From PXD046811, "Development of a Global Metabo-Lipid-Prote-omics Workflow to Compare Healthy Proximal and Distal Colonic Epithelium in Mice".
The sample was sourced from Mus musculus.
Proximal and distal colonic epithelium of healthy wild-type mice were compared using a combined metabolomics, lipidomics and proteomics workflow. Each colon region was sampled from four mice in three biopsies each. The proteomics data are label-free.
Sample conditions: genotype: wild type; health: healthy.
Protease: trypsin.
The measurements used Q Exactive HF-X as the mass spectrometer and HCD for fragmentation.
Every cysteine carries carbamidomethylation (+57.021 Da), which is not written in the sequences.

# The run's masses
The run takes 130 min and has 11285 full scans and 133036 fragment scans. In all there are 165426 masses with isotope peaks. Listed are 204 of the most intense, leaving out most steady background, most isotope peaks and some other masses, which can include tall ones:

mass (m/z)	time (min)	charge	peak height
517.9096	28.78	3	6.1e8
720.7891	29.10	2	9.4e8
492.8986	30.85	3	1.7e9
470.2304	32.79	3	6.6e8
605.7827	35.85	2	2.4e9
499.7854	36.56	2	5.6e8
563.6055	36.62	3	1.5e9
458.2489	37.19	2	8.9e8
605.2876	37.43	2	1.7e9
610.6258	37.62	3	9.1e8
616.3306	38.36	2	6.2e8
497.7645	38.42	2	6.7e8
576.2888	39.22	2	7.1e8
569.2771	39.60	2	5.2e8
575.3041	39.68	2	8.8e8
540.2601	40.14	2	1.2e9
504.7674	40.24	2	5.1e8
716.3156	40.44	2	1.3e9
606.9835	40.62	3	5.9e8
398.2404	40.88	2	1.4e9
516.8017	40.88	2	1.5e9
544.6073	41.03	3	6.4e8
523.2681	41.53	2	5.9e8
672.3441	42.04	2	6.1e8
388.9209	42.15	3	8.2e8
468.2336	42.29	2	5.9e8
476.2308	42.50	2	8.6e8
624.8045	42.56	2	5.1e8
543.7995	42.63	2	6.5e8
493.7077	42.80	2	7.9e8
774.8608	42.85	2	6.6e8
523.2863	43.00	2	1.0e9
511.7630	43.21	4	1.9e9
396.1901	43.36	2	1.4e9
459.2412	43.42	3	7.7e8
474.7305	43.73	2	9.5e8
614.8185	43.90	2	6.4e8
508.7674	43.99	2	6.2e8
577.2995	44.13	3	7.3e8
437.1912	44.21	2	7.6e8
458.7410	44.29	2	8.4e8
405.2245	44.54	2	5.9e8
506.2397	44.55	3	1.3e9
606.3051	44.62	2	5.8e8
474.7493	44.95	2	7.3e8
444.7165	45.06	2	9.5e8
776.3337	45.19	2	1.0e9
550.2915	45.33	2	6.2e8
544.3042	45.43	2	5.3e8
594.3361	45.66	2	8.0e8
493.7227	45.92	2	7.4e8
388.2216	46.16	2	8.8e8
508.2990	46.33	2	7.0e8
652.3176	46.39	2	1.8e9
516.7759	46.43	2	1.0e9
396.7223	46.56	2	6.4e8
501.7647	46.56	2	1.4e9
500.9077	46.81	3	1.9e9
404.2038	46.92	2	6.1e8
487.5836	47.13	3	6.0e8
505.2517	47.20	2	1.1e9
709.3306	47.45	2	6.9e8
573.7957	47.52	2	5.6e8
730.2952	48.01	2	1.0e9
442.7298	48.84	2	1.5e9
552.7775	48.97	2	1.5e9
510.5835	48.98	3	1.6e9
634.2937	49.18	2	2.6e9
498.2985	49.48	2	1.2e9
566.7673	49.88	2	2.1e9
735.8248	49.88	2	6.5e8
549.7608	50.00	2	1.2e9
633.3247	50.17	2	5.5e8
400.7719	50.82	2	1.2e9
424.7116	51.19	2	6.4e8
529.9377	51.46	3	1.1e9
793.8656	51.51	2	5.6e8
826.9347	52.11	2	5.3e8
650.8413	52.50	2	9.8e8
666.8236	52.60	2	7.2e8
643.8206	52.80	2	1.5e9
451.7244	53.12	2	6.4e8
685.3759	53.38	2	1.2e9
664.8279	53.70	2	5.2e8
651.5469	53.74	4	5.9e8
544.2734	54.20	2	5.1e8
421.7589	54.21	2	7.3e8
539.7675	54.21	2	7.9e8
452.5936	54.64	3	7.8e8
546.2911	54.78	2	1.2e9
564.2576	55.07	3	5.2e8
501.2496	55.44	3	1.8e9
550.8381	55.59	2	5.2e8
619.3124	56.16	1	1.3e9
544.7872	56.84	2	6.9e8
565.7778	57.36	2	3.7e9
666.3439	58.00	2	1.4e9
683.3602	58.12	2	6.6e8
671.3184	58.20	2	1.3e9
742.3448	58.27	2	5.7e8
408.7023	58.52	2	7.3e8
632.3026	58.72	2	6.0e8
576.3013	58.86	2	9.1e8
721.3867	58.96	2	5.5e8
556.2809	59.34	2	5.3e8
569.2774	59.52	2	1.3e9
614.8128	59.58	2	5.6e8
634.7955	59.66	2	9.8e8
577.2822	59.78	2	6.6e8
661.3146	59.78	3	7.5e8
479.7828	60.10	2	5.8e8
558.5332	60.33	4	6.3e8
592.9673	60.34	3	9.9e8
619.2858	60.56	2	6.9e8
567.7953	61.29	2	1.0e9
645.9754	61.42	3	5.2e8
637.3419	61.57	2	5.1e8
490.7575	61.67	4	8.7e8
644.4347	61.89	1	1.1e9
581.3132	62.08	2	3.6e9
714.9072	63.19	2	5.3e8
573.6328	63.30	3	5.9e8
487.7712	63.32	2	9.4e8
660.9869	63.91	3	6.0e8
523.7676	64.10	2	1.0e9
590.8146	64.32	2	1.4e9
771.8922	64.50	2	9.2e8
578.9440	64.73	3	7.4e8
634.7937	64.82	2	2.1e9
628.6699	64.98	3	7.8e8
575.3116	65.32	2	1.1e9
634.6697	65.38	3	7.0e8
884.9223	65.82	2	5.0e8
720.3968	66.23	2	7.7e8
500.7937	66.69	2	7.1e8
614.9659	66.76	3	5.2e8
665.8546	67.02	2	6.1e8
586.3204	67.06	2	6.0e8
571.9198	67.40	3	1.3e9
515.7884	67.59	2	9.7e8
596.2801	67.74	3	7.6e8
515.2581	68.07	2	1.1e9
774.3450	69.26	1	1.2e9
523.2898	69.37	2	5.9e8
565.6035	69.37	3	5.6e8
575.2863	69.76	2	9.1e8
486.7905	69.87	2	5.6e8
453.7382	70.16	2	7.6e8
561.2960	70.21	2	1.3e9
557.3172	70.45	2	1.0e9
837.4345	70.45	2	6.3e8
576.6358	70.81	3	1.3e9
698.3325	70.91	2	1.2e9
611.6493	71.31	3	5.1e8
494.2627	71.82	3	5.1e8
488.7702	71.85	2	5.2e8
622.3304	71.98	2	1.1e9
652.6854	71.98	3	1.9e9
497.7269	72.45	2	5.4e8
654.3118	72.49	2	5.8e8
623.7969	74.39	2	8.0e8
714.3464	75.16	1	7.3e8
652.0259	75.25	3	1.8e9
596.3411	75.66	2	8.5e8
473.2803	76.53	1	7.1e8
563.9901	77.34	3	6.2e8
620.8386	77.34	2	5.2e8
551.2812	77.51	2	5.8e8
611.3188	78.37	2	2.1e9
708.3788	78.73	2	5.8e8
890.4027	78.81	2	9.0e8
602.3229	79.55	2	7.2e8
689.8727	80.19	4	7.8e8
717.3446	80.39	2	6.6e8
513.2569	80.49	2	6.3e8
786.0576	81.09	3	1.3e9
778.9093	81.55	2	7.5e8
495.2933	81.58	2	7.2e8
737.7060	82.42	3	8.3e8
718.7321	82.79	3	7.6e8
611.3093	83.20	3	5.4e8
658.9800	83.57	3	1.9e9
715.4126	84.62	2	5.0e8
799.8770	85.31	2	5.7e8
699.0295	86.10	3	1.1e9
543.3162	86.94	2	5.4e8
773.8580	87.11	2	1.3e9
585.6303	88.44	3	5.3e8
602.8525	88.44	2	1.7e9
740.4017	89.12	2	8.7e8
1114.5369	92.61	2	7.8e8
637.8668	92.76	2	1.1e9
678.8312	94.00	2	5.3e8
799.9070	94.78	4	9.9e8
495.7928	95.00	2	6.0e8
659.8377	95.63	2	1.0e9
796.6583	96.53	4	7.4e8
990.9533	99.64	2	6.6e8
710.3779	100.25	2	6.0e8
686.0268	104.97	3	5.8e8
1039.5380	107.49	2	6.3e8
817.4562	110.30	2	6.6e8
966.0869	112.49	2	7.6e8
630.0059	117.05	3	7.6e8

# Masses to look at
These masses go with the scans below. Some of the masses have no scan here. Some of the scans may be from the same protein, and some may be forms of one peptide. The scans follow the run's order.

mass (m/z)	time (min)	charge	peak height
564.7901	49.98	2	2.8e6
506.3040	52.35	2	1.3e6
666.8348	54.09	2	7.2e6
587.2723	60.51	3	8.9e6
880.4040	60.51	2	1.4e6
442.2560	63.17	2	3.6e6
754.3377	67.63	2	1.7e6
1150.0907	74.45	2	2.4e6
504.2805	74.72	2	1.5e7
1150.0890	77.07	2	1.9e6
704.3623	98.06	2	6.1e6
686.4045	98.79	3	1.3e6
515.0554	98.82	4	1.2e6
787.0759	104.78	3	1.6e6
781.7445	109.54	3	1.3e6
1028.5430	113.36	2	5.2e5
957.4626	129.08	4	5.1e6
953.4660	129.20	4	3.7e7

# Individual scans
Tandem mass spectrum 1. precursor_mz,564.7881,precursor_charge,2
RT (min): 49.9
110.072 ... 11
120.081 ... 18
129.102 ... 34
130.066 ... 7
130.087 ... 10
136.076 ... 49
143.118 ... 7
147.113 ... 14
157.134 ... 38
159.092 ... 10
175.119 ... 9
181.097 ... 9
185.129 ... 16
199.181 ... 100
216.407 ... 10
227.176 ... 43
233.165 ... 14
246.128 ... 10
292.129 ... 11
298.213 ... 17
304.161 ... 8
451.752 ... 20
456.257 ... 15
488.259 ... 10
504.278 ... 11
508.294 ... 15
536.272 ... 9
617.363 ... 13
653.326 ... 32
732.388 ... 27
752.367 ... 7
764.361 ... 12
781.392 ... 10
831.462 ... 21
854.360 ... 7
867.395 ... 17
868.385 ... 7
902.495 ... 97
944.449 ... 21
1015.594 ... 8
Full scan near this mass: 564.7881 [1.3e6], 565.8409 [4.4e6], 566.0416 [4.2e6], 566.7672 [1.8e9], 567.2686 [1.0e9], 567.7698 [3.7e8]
Fragment assignments: 136.076 (imm Y); 157.134 (a2); 129.102 (y1-H2O); 653.326 (y6); 944.449 (y8); 120.081 (imm F); 185.129 (b2); 147.113 (y1); 764.361 (y7-NH3); 292.129 (internal-GSF); 130.087 (y1-NH3); 781.392 (y7)
Top candidate: AIYQGSFNTK
Assignment confidence: 0.90
Likely co-fragmented peptide: IIAVDINKDK, charge 2, m/z 564.84; its peaks: 227.176 (b2); 298.213 (b3); 504.278 (y4); 617.363 (y5); 732.388 (y6); 831.462 (y7); 902.495 (y8)

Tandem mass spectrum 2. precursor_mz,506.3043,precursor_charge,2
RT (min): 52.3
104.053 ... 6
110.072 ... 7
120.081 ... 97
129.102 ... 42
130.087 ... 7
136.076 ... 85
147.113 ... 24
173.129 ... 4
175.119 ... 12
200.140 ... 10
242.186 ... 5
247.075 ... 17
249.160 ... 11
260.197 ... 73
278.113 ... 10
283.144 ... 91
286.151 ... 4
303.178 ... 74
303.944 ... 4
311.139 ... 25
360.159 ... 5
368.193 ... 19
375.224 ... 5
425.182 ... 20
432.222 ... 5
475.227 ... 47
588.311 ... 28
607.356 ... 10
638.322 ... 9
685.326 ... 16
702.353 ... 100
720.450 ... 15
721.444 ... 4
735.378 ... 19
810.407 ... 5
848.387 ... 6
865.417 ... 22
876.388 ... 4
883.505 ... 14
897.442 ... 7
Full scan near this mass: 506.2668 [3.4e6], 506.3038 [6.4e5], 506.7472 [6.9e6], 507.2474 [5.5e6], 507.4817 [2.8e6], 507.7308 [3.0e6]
Fragment assignments: 136.076 (imm Y); 720.450 (y6); 883.505 (y7); 175.119 (y1); 607.356 (y5)
Top candidate: KYIGYVIR
Assignment confidence: 0.90

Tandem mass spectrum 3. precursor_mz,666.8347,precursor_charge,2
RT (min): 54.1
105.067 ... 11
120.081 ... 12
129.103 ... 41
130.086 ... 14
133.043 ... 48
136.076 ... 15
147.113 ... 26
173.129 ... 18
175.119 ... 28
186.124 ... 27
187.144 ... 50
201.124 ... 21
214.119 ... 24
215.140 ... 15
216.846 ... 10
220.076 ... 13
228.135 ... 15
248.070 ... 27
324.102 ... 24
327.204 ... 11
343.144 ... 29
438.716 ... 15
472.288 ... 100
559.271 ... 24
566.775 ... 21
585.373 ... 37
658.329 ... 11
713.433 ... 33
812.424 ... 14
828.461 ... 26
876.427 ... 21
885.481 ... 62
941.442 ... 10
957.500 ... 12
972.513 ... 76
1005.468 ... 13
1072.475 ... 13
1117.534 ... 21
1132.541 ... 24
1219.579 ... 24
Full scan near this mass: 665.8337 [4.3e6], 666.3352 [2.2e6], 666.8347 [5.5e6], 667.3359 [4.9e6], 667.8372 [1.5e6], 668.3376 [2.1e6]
Fragment assignments: 472.288 (y4); 972.513 (y9); 885.481 (y8); 133.043 (imm C(cam)); 585.373 (y5); 713.433 (y6); 343.144 (b3-H2O); 175.119 (y1); 248.070 (internal-SC); 828.461 (y7); 1132.541 (y10); 1219.579 (y11); 566.775 (y10++); 201.124 (b2); 173.129 (a2); 220.076 (internal-SC-CO)
Top candidate: ISCSGN[Deamidated]QLPTVR
Assignment confidence: 0.98

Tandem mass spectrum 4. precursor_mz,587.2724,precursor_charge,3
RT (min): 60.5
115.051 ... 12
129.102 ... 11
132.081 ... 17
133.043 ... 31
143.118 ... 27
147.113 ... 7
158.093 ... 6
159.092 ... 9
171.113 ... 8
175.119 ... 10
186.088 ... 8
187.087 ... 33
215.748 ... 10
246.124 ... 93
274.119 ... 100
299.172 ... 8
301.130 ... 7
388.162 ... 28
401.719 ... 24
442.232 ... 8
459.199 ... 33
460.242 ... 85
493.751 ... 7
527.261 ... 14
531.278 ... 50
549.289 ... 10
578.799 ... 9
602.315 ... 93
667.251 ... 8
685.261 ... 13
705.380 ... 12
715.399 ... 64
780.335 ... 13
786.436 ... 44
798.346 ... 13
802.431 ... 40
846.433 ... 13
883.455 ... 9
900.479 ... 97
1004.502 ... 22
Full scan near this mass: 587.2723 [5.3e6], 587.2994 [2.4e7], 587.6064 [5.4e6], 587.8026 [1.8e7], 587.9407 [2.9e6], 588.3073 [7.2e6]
Fragment assignments: 531.278 (y5-H2O); 802.431 (y8); 133.043 (imm C(cam)); 401.719 (y8++); 780.335 (b7-H2O); 685.261 (b6); 798.346 (b7); 705.380 (y7); 129.102 (y1-H2O); 549.289 (y5); 667.251 (b6-H2O); 147.113 (y1)
Top candidate: DAMHETLCPGVTDVSK
Assignment confidence: 0.90

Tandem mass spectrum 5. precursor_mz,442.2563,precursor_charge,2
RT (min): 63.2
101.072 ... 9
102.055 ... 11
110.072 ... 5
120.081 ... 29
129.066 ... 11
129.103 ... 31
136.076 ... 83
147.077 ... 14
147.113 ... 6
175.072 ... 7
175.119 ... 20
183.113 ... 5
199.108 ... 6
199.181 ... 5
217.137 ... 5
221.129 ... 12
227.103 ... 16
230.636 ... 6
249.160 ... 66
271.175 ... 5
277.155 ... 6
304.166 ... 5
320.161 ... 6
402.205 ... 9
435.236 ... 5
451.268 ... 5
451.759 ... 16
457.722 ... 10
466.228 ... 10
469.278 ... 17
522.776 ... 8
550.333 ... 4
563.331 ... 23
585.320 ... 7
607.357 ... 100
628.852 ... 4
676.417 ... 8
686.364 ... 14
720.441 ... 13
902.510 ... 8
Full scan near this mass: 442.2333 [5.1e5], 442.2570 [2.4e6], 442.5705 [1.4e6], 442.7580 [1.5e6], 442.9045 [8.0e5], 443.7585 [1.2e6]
Against scan 2, the neutral mass is about 128.10 Da lighter. The peaks in common include that scan's y1, y5 and y6.
Fragment assignments: 607.357 (y5); 136.076 (imm Y); 249.160 (a2); 175.119 (y1); 720.441 (y6); 277.155 (b2); 320.161 (internal-GYV); 271.175 (y2-NH3); 550.333 (y4)
Top candidate: YIGYVIR
Assignment confidence: 0.99

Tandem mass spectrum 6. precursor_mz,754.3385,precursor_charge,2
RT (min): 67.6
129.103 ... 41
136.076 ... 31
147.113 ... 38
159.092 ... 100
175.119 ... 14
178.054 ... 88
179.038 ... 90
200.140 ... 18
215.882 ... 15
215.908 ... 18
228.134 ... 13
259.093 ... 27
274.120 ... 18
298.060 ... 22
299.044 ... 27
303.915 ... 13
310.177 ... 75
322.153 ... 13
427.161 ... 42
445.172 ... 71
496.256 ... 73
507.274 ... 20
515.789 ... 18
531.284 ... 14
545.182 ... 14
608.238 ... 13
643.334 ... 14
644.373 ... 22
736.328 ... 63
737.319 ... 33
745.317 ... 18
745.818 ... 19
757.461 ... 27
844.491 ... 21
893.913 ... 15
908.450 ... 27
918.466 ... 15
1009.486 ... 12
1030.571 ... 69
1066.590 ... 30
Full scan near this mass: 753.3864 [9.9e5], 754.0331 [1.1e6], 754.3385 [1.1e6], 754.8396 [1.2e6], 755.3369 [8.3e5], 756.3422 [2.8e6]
Fragment assignments: 159.092 (imm W); 129.103 (y1-H2O); 147.113 (y1); 745.818 (p-NH3++); 745.317 (p-H2O++); 918.466 (y8); 643.334 (y6)
Top candidate: QCDWFQGDQPVK
Assignment confidence: 0.90

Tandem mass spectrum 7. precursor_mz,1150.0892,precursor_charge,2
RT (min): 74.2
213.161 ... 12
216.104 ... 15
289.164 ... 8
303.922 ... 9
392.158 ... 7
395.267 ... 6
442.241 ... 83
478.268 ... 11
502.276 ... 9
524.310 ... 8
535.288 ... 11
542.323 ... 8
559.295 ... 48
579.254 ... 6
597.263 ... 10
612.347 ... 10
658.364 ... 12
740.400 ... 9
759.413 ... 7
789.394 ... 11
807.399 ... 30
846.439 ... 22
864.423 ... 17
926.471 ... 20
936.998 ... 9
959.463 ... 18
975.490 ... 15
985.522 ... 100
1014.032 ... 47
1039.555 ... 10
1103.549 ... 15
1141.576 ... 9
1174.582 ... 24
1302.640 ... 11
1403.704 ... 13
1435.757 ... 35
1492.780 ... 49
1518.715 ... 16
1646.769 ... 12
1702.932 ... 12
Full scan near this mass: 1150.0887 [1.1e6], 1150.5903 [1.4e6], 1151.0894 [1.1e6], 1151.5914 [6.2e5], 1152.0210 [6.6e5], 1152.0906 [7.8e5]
Fragment assignments: 985.522 (y20++); 442.241 (y4); 1492.780 (y15); 1014.032 (y21++); 1435.757 (y14); 807.399 (b9); 926.471 (y9); 959.463 (b11-H2O); 864.423 (b10); 535.288 (internal-PP[Oxidation]GPIG); 789.394 (b9-H2O); 478.268 (internal-PP[Oxidation]GPI); 597.263 (b7); 1039.555 (y10); 612.347 (y6); 1141.576 (p-NH3++); 936.998 (y19++); 740.400 (y7); 579.254 (b7-H2O)
Top candidate: GSQGPP[Oxidation]GPIGP[Oxidation]P[Oxidation]GLIGEQGIP[Oxidation]GPR
Assignment confidence: 0.35

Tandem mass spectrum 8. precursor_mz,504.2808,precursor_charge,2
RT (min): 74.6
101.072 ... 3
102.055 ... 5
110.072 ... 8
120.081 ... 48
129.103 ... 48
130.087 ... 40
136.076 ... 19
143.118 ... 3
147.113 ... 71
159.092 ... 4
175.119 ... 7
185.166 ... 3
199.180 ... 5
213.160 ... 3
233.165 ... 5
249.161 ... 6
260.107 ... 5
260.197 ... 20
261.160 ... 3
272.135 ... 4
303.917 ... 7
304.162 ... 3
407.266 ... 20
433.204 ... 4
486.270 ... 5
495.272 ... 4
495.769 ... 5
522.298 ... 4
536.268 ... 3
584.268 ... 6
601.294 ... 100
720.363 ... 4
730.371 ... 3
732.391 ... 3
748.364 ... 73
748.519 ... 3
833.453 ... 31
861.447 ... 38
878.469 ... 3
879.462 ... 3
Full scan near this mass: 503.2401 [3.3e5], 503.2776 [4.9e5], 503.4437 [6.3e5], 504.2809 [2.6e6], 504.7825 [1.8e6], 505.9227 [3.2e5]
Fragment assignments: 601.294 (b5); 748.364 (b6); 147.113 (y1); 120.081 (imm F); 129.103 (y1-H2O); 130.087 (y1-NH3); 861.447 (b7); 833.453 (a7); 260.197 (y2); 407.266 (y3); 584.268 (b5-NH3); 495.769 (p-NH3++); 233.165 (internal-FL-CO); 486.270 (b4); 495.272 (p-H2O++); 522.298 (y4); 272.135 (b2); 261.160 (internal-FL)
Top candidate: RDLTDFLK
Assignment confidence: 0.99

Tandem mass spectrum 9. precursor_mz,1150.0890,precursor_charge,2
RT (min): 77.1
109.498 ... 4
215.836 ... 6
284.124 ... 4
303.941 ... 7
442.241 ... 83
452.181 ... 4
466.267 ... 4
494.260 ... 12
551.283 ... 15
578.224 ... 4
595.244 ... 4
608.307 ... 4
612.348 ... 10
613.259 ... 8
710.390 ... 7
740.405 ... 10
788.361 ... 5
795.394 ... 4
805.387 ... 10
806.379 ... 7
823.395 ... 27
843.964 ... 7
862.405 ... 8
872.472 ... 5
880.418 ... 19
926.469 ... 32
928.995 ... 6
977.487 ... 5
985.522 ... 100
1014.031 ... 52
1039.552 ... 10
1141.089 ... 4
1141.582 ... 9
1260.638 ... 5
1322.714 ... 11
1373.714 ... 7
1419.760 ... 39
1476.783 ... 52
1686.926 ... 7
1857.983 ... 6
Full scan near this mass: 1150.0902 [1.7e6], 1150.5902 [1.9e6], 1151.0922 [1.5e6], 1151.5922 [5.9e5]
Fragment assignments: 985.522 (y20++); 442.241 (y4); 1014.031 (y21++); 1476.783 (y15); 1419.760 (y14); 926.469 (y9); 823.395 (b9); 880.418 (b10); 551.283 (internal-P[Oxidation]P[Oxidation]GPIG); 494.260 (internal-P[Oxidation]P[Oxidation]GPI); 1322.714 (y13); 612.348 (y6); 805.387 (b9-H2O); 740.405 (y7); 1039.552 (y10); 1141.582 (p-NH3++); 613.259 (b7); 862.405 (b10-H2O); 710.390 (y14++); 1373.714 (b15); 1686.926 (y17); 843.964 (y17++); 928.995 (y19++); 872.472 (y18++); 595.244 (b7-H2O); 1141.089 (p-H2O++); 284.124 (internal-GP[Oxidation]P[Oxidation])
Top candidate: GSQGP[Oxidation]P[Oxidation]GPIGPP[Oxidation]GLIGEQGIP[Oxidation]GPR
Assignment confidence: 0.70

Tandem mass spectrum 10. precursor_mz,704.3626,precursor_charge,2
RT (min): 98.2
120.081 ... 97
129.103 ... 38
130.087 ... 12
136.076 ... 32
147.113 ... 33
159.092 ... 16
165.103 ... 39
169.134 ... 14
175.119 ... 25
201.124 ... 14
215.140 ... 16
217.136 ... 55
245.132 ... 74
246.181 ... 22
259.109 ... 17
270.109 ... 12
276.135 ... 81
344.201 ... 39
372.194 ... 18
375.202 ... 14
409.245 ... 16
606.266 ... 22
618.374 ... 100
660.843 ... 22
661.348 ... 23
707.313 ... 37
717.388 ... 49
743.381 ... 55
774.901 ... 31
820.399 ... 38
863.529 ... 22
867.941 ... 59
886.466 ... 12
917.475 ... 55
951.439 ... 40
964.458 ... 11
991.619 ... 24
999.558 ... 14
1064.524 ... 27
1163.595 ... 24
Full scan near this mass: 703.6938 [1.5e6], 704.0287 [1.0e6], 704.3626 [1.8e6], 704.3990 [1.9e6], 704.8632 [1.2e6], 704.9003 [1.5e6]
Fragment assignments: 245.132 (b2); 217.136 (a2); 951.439 (y8); 344.201 (b3); 820.399 (y7); 707.313 (y6); 1064.524 (y9); 175.119 (y1); 1163.595 (y10); 606.266 (y5)
Top candidate: IMVLMLTGDMQR
Assignment confidence: 0.99
Likely co-fragmented peptide: GDPFKDIILYVK, charge 2, m/z 704.40; its peaks: 147.113 (y1); 246.181 (y2); 270.109 (b3); 409.245 (y3); 863.529 (y7); 886.466 (b8); 991.619 (y8); 999.558 (b9)

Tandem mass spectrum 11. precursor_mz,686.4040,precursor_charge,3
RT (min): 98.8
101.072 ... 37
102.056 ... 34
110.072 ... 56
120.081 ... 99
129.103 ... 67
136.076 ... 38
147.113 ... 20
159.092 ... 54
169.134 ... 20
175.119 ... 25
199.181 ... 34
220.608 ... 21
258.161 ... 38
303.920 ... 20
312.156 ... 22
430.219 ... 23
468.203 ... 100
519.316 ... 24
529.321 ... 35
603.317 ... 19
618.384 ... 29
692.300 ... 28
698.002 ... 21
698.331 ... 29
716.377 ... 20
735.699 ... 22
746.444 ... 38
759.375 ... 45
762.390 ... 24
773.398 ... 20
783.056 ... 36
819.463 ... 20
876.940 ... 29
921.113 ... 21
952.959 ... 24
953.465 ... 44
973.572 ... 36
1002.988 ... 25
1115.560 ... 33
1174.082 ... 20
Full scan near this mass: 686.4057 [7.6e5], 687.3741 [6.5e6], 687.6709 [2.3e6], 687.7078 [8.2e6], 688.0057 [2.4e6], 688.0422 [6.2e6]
Fragment assignments: 129.103 (b2++); 746.444 (y7); 101.072 (imm Q); 973.572 (y9); 618.384 (y6); 519.316 (y5); 147.113 (y1)
Top candidate: KKSALLDSIQNLQVALTSK
Assignment confidence: 0.90

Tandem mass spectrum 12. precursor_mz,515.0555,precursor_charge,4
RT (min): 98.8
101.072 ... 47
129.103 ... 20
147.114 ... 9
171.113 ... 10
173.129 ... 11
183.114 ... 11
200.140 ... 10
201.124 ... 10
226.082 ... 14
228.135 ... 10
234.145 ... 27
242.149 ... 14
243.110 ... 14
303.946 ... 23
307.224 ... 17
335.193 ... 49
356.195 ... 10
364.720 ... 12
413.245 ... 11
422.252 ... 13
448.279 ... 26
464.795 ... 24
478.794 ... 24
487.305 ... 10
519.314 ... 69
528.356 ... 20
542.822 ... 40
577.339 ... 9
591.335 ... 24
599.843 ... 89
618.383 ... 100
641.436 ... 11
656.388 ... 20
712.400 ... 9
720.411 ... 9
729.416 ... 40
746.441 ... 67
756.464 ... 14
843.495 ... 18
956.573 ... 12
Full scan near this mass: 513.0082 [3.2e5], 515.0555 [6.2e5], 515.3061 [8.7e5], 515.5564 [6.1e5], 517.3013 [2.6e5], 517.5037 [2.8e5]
Same neutral mass as scan 11, at another charge and at about the same time. The peaks in common include that scan's b2++, y1, y5, y6 and y7.
Fragment assignments: 618.383 (y6); 599.843 (b11++); 519.314 (y5); 746.441 (y7); 335.193 (y3); 101.072 (imm Q); 729.416 (y7-NH3); 542.822 (b10++); 234.145 (y2); 448.279 (y4); 591.335 (b11-NH3++); 478.794 (b9++); 656.388 (b12++); 129.103 (b2++); 528.356 (b5); 843.495 (b8); 242.149 (internal-IQ); 756.464 (b7); 243.110 (internal-QN); 422.252 (b8++); 364.720 (y7-H2O++); 956.573 (b9); 173.129 (internal-SI-CO); 413.245 (b8-H2O++); 183.114 (internal-SI-H2O); 641.436 (b6); 356.195 (internal-IQN); 201.124 (internal-SI); 171.113 (internal-VA); 200.140 (internal-NL-CO); 228.135 (internal-NL); 147.114 (y1); 720.411 (b13++)
Top candidate: KKSALLDSIQNLQVALTSK
Assignment confidence: 0.99

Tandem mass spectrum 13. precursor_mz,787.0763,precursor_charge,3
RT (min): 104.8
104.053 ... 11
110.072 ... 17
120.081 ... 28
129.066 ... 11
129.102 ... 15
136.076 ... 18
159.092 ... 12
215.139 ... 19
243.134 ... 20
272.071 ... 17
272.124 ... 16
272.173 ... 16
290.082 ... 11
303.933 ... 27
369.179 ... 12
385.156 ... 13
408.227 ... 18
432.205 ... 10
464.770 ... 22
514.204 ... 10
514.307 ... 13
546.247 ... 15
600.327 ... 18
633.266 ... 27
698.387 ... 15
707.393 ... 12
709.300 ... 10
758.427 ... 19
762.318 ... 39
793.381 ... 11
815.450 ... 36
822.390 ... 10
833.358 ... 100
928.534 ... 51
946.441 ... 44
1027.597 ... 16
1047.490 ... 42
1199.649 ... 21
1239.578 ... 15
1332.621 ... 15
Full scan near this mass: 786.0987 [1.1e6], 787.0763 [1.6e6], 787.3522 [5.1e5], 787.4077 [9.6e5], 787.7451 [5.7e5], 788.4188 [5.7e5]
Fragment assignments: 833.358 (y7); 928.534 (b8); 946.441 (y8); 1047.490 (y9); 762.318 (y6); 815.450 (b7); 464.770 (b8++); 1199.649 (b11); 215.139 (internal-LT); 758.427 (b6); 600.327 (b11++); 408.227 (b7++); 272.173 (y2); 272.124 (internal-VGD); 1027.597 (b9); 546.247 (y4); 698.387 (b13-H2O++); 1332.621 (y12); 514.307 (b9++); 707.393 (b13++); 104.053 (imm M); 432.205 (y3)
Top candidate: M[Oxidation]REVLLGIVGDLTIAESNCPR
Assignment confidence: 0.99

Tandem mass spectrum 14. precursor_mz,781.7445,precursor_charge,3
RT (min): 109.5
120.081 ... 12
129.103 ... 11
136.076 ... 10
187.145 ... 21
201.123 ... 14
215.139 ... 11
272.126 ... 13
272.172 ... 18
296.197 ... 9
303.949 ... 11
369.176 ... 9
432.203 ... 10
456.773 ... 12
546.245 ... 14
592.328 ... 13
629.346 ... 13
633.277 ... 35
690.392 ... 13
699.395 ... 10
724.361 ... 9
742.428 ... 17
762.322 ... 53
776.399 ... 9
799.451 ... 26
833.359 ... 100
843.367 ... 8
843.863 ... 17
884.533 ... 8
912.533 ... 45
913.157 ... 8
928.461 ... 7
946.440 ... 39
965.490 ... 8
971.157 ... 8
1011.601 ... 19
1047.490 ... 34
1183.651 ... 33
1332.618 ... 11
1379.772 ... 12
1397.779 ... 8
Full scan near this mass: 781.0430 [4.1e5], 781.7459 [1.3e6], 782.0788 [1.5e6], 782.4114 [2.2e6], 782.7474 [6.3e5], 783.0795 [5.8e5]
Relative to scan 13, this peptide measures about 16.00 Da lighter. The peaks in common include that scan's y2, y3, y4, y6, y7, y8, y9 and y12. Shifted by that mass, divided by the ion's charge: scan 13's b6 to 742.428, b7 to 799.451, b8 to 912.533, b8++ to 456.773, b9 to 1011.601.
Fragment assignments: 833.359 (y7); 762.322 (y6); 912.533 (b8); 946.440 (y8); 633.277 (y5); 1047.490 (y9); 1183.651 (b11); 799.451 (b7); 187.145 (internal-LT-CO); 1011.601 (b9); 272.172 (y2); 742.428 (b6); 546.245 (y4); 690.392 (b13-H2O++); 629.346 (b5); 272.126 (internal-VGD); 592.328 (b11++); 456.773 (b8++); 1379.772 (b13-H2O); 1332.618 (y12); 215.139 (internal-LT); 432.203 (y3); 699.395 (b13++); 884.533 (a8); 1397.779 (b13)
Top candidate: MREVLLGIVGDLTIAESNCPR
Assignment confidence: 0.99

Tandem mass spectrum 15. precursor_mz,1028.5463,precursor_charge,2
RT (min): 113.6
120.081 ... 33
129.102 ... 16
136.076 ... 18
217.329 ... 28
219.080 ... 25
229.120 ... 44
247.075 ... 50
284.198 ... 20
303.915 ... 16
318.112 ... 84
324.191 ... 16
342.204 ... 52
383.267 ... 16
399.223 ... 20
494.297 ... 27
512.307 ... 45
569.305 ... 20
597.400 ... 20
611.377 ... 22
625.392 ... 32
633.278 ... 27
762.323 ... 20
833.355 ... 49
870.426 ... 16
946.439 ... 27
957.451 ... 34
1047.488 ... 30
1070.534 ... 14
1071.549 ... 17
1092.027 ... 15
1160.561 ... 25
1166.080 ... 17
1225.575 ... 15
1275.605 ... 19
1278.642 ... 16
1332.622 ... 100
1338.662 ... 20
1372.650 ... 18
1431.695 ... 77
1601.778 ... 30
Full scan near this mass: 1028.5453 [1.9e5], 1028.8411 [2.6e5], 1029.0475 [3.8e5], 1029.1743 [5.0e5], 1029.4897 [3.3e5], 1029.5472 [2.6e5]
Compared with scan 14, the neutral mass is about 287.13 Da lighter. The peaks in common include scan 14's y5, y6, y7, y8, y9 and y12. Moved by the same mass: that scan's b5 to 342.204 (b3 here), b7 to 512.307 (b5 here), b8 to 625.392 (b6 here).
Fragment assignments: 1332.622 (y12); 1431.695 (y13); 342.204 (b3); 833.355 (y7); 512.307 (b5); 229.120 (b2); 625.392 (b6); 1047.488 (y9); 1601.778 (y15); 633.278 (y5); 494.297 (b5-H2O); 946.439 (y8); 1160.561 (y10); 762.323 (y6); 597.400 (a6); 284.198 (internal-LLG); 1275.605 (y11); 324.191 (b3-H2O); 383.267 (internal-VLLG)
Top candidate: EVLLGIVGDLTIAESNCPR
Assignment confidence: 0.99

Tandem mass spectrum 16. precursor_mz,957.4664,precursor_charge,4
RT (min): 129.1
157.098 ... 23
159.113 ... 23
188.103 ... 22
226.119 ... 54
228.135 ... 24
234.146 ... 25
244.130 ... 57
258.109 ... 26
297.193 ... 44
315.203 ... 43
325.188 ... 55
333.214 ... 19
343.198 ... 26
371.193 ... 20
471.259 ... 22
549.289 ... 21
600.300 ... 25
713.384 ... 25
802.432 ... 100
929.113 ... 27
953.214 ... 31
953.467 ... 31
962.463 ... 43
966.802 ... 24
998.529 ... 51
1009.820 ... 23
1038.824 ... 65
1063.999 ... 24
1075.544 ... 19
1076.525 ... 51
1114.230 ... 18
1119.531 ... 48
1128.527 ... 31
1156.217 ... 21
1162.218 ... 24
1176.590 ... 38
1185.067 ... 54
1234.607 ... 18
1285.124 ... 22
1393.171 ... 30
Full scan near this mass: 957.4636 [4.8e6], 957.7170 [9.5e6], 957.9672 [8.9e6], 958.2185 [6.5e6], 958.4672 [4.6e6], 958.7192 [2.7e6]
Fragment assignments: 802.432 (y8); 1038.824 (y28+++); 244.130 (b3); 325.188 (b4-H2O); 226.119 (b3-H2O); 1185.067 (y21++); 1076.525 (y29+++); 1119.531 (y30+++); 962.463 (y9); 315.203 (y3-H2O); 1176.590 (y11); 1128.527 (y20++); 953.467 (p-NH3++++ iso1); 953.214 (p-NH3++++); 1393.171 (y25++); 929.113 (y25+++); 343.198 (b4); 258.109 (internal-QE); 713.384 (b7); 234.146 (y2); 600.300 (b6); 966.802 (y26+++); 1063.999 (y19++); 228.135 (internal-VQ); 1162.218 (y31+++); 1009.820 (y27+++); 157.098 (b2); 471.259 (b5); 1285.124 (y23++); 549.289 (y5); 371.193 (internal-QEL); 1075.544 (y10); 333.214 (y3); 1234.607 (y22++)
Top candidate: VGSVQELSELSETVLETLHDAM[Oxidation]HETLCPGVTDVSK
Assignment confidence: 0.99

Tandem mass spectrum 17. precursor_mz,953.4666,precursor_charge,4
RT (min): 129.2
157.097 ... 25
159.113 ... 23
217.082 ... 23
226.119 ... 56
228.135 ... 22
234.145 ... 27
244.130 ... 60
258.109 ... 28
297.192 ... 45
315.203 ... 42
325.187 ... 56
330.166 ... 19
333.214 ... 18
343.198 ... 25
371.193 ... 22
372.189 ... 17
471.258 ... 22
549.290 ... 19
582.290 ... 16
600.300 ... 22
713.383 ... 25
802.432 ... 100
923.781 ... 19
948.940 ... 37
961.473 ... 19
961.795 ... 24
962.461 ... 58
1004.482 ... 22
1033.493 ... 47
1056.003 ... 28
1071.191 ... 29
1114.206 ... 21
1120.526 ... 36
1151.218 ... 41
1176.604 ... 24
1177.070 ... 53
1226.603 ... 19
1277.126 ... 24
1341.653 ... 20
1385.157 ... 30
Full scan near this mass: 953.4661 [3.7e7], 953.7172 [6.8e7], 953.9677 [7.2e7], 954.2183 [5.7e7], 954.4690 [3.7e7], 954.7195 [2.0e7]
Against scan 16, the neutral mass is about 16.00 Da lighter. The peaks in common include scan 16's b6, b7, y2, y3, y5, y8, y9 and y11. Shifted by that mass, divided by the ion's charge: that scan's y19++ to 1056.003, y20++ to 1120.526, y21++ to 1177.070, y22++ to 1226.603, y23++ to 1277.126.
Fragment assignments: 802.432 (y8); 244.130 (b3); 962.461 (y9); 226.119 (b3-H2O); 325.187 (b4-H2O); 1177.070 (y21++); 1033.493 (y28+++); 315.203 (y3-H2O); 948.940 (y17++); 1120.526 (y20++); 1385.157 (y25++); 1071.191 (y29+++); 1056.003 (y19++); 258.109 (internal-QE); 234.145 (y2); 713.383 (b7); 157.097 (b2); 343.198 (b4); 1277.126 (y23++); 1176.604 (y11); 217.082 (internal-SE); 228.135 (internal-VQ); 1004.482 (y27+++); 471.258 (b5); 600.300 (b6); 371.193 (internal-QEL); 1114.206 (y30+++); 1341.653 (y24++); 330.166 (internal-ELS); 923.781 (y25+++); 961.473 (y26+++); 549.290 (y5); 1226.603 (y22++); 333.214 (y3); 372.189 (internal-GSVQ); 582.290 (b6-H2O)
Top candidate: VGSVQELSELSETVLETLHDAMHETLCPGVTDVSK
Assignment confidence: 0.99

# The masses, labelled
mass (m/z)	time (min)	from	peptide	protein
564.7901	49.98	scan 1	AIYQGSFNTK	Col6a3
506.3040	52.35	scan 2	KYIGYVIR	Col6a3
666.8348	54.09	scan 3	ISCSGN[Deamidated]QLPTVR	Col6a3
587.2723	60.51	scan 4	DAMHETLCPGVTDVSK	Col6a3
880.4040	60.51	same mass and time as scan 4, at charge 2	DAMHETLCPGVTDVSK	Col6a3
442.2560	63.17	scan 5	YIGYVIR	Col6a3
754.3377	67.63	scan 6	QCDWFQGDQPVK	Col6a3
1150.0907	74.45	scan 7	GSQGPP[Oxidation]GPIGP[Oxidation]P[Oxidation]GLIGEQGIP[Oxidation]GPR (only a guess)	Col6a3, if the peptide is right
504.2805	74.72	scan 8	RDLTDFLK	Col6a3
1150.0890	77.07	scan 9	GSQGP[Oxidation]P[Oxidation]GPIGPP[Oxidation]GLIGEQGIP[Oxidation]GPR (uncertain)	Col6a3, if the peptide is right
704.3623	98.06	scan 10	IMVLMLTGDMQR	Col6a3
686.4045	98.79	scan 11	KKSALLDSIQNLQVALTSK	Col6a3
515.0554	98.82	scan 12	KKSALLDSIQNLQVALTSK	Col6a3
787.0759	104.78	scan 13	M[Oxidation]REVLLGIVGDLTIAESNCPR	Col6a3
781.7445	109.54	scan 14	MREVLLGIVGDLTIAESNCPR	Col6a3
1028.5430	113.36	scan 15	EVLLGIVGDLTIAESNCPR	Col6a3
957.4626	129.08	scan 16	VGSVQELSELSETVLETLHDAM[Oxidation]HETLCPGVTDVSK	Col6a3
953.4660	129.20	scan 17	VGSVQELSELSETVLETLHDAMHETLCPGVTDVSK	Col6a3

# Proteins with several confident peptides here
- Scans 1, 2, 3, 4, 5, 6, 8, 10, 11, 12, 13, 14, 15, 16 and 17: 12 peptides of Collagen alpha-3(VI) chain (Col6a3, E9PWQ3). These scans cover residues 1796-1830, 1872-1883, 2418-2438, 2462-2480, 2569-2576, 2637-2644, 2735-2746, 2832-2843 and 3184-3193 of its 3284 residues. Scans 7 and 9 may belong here too.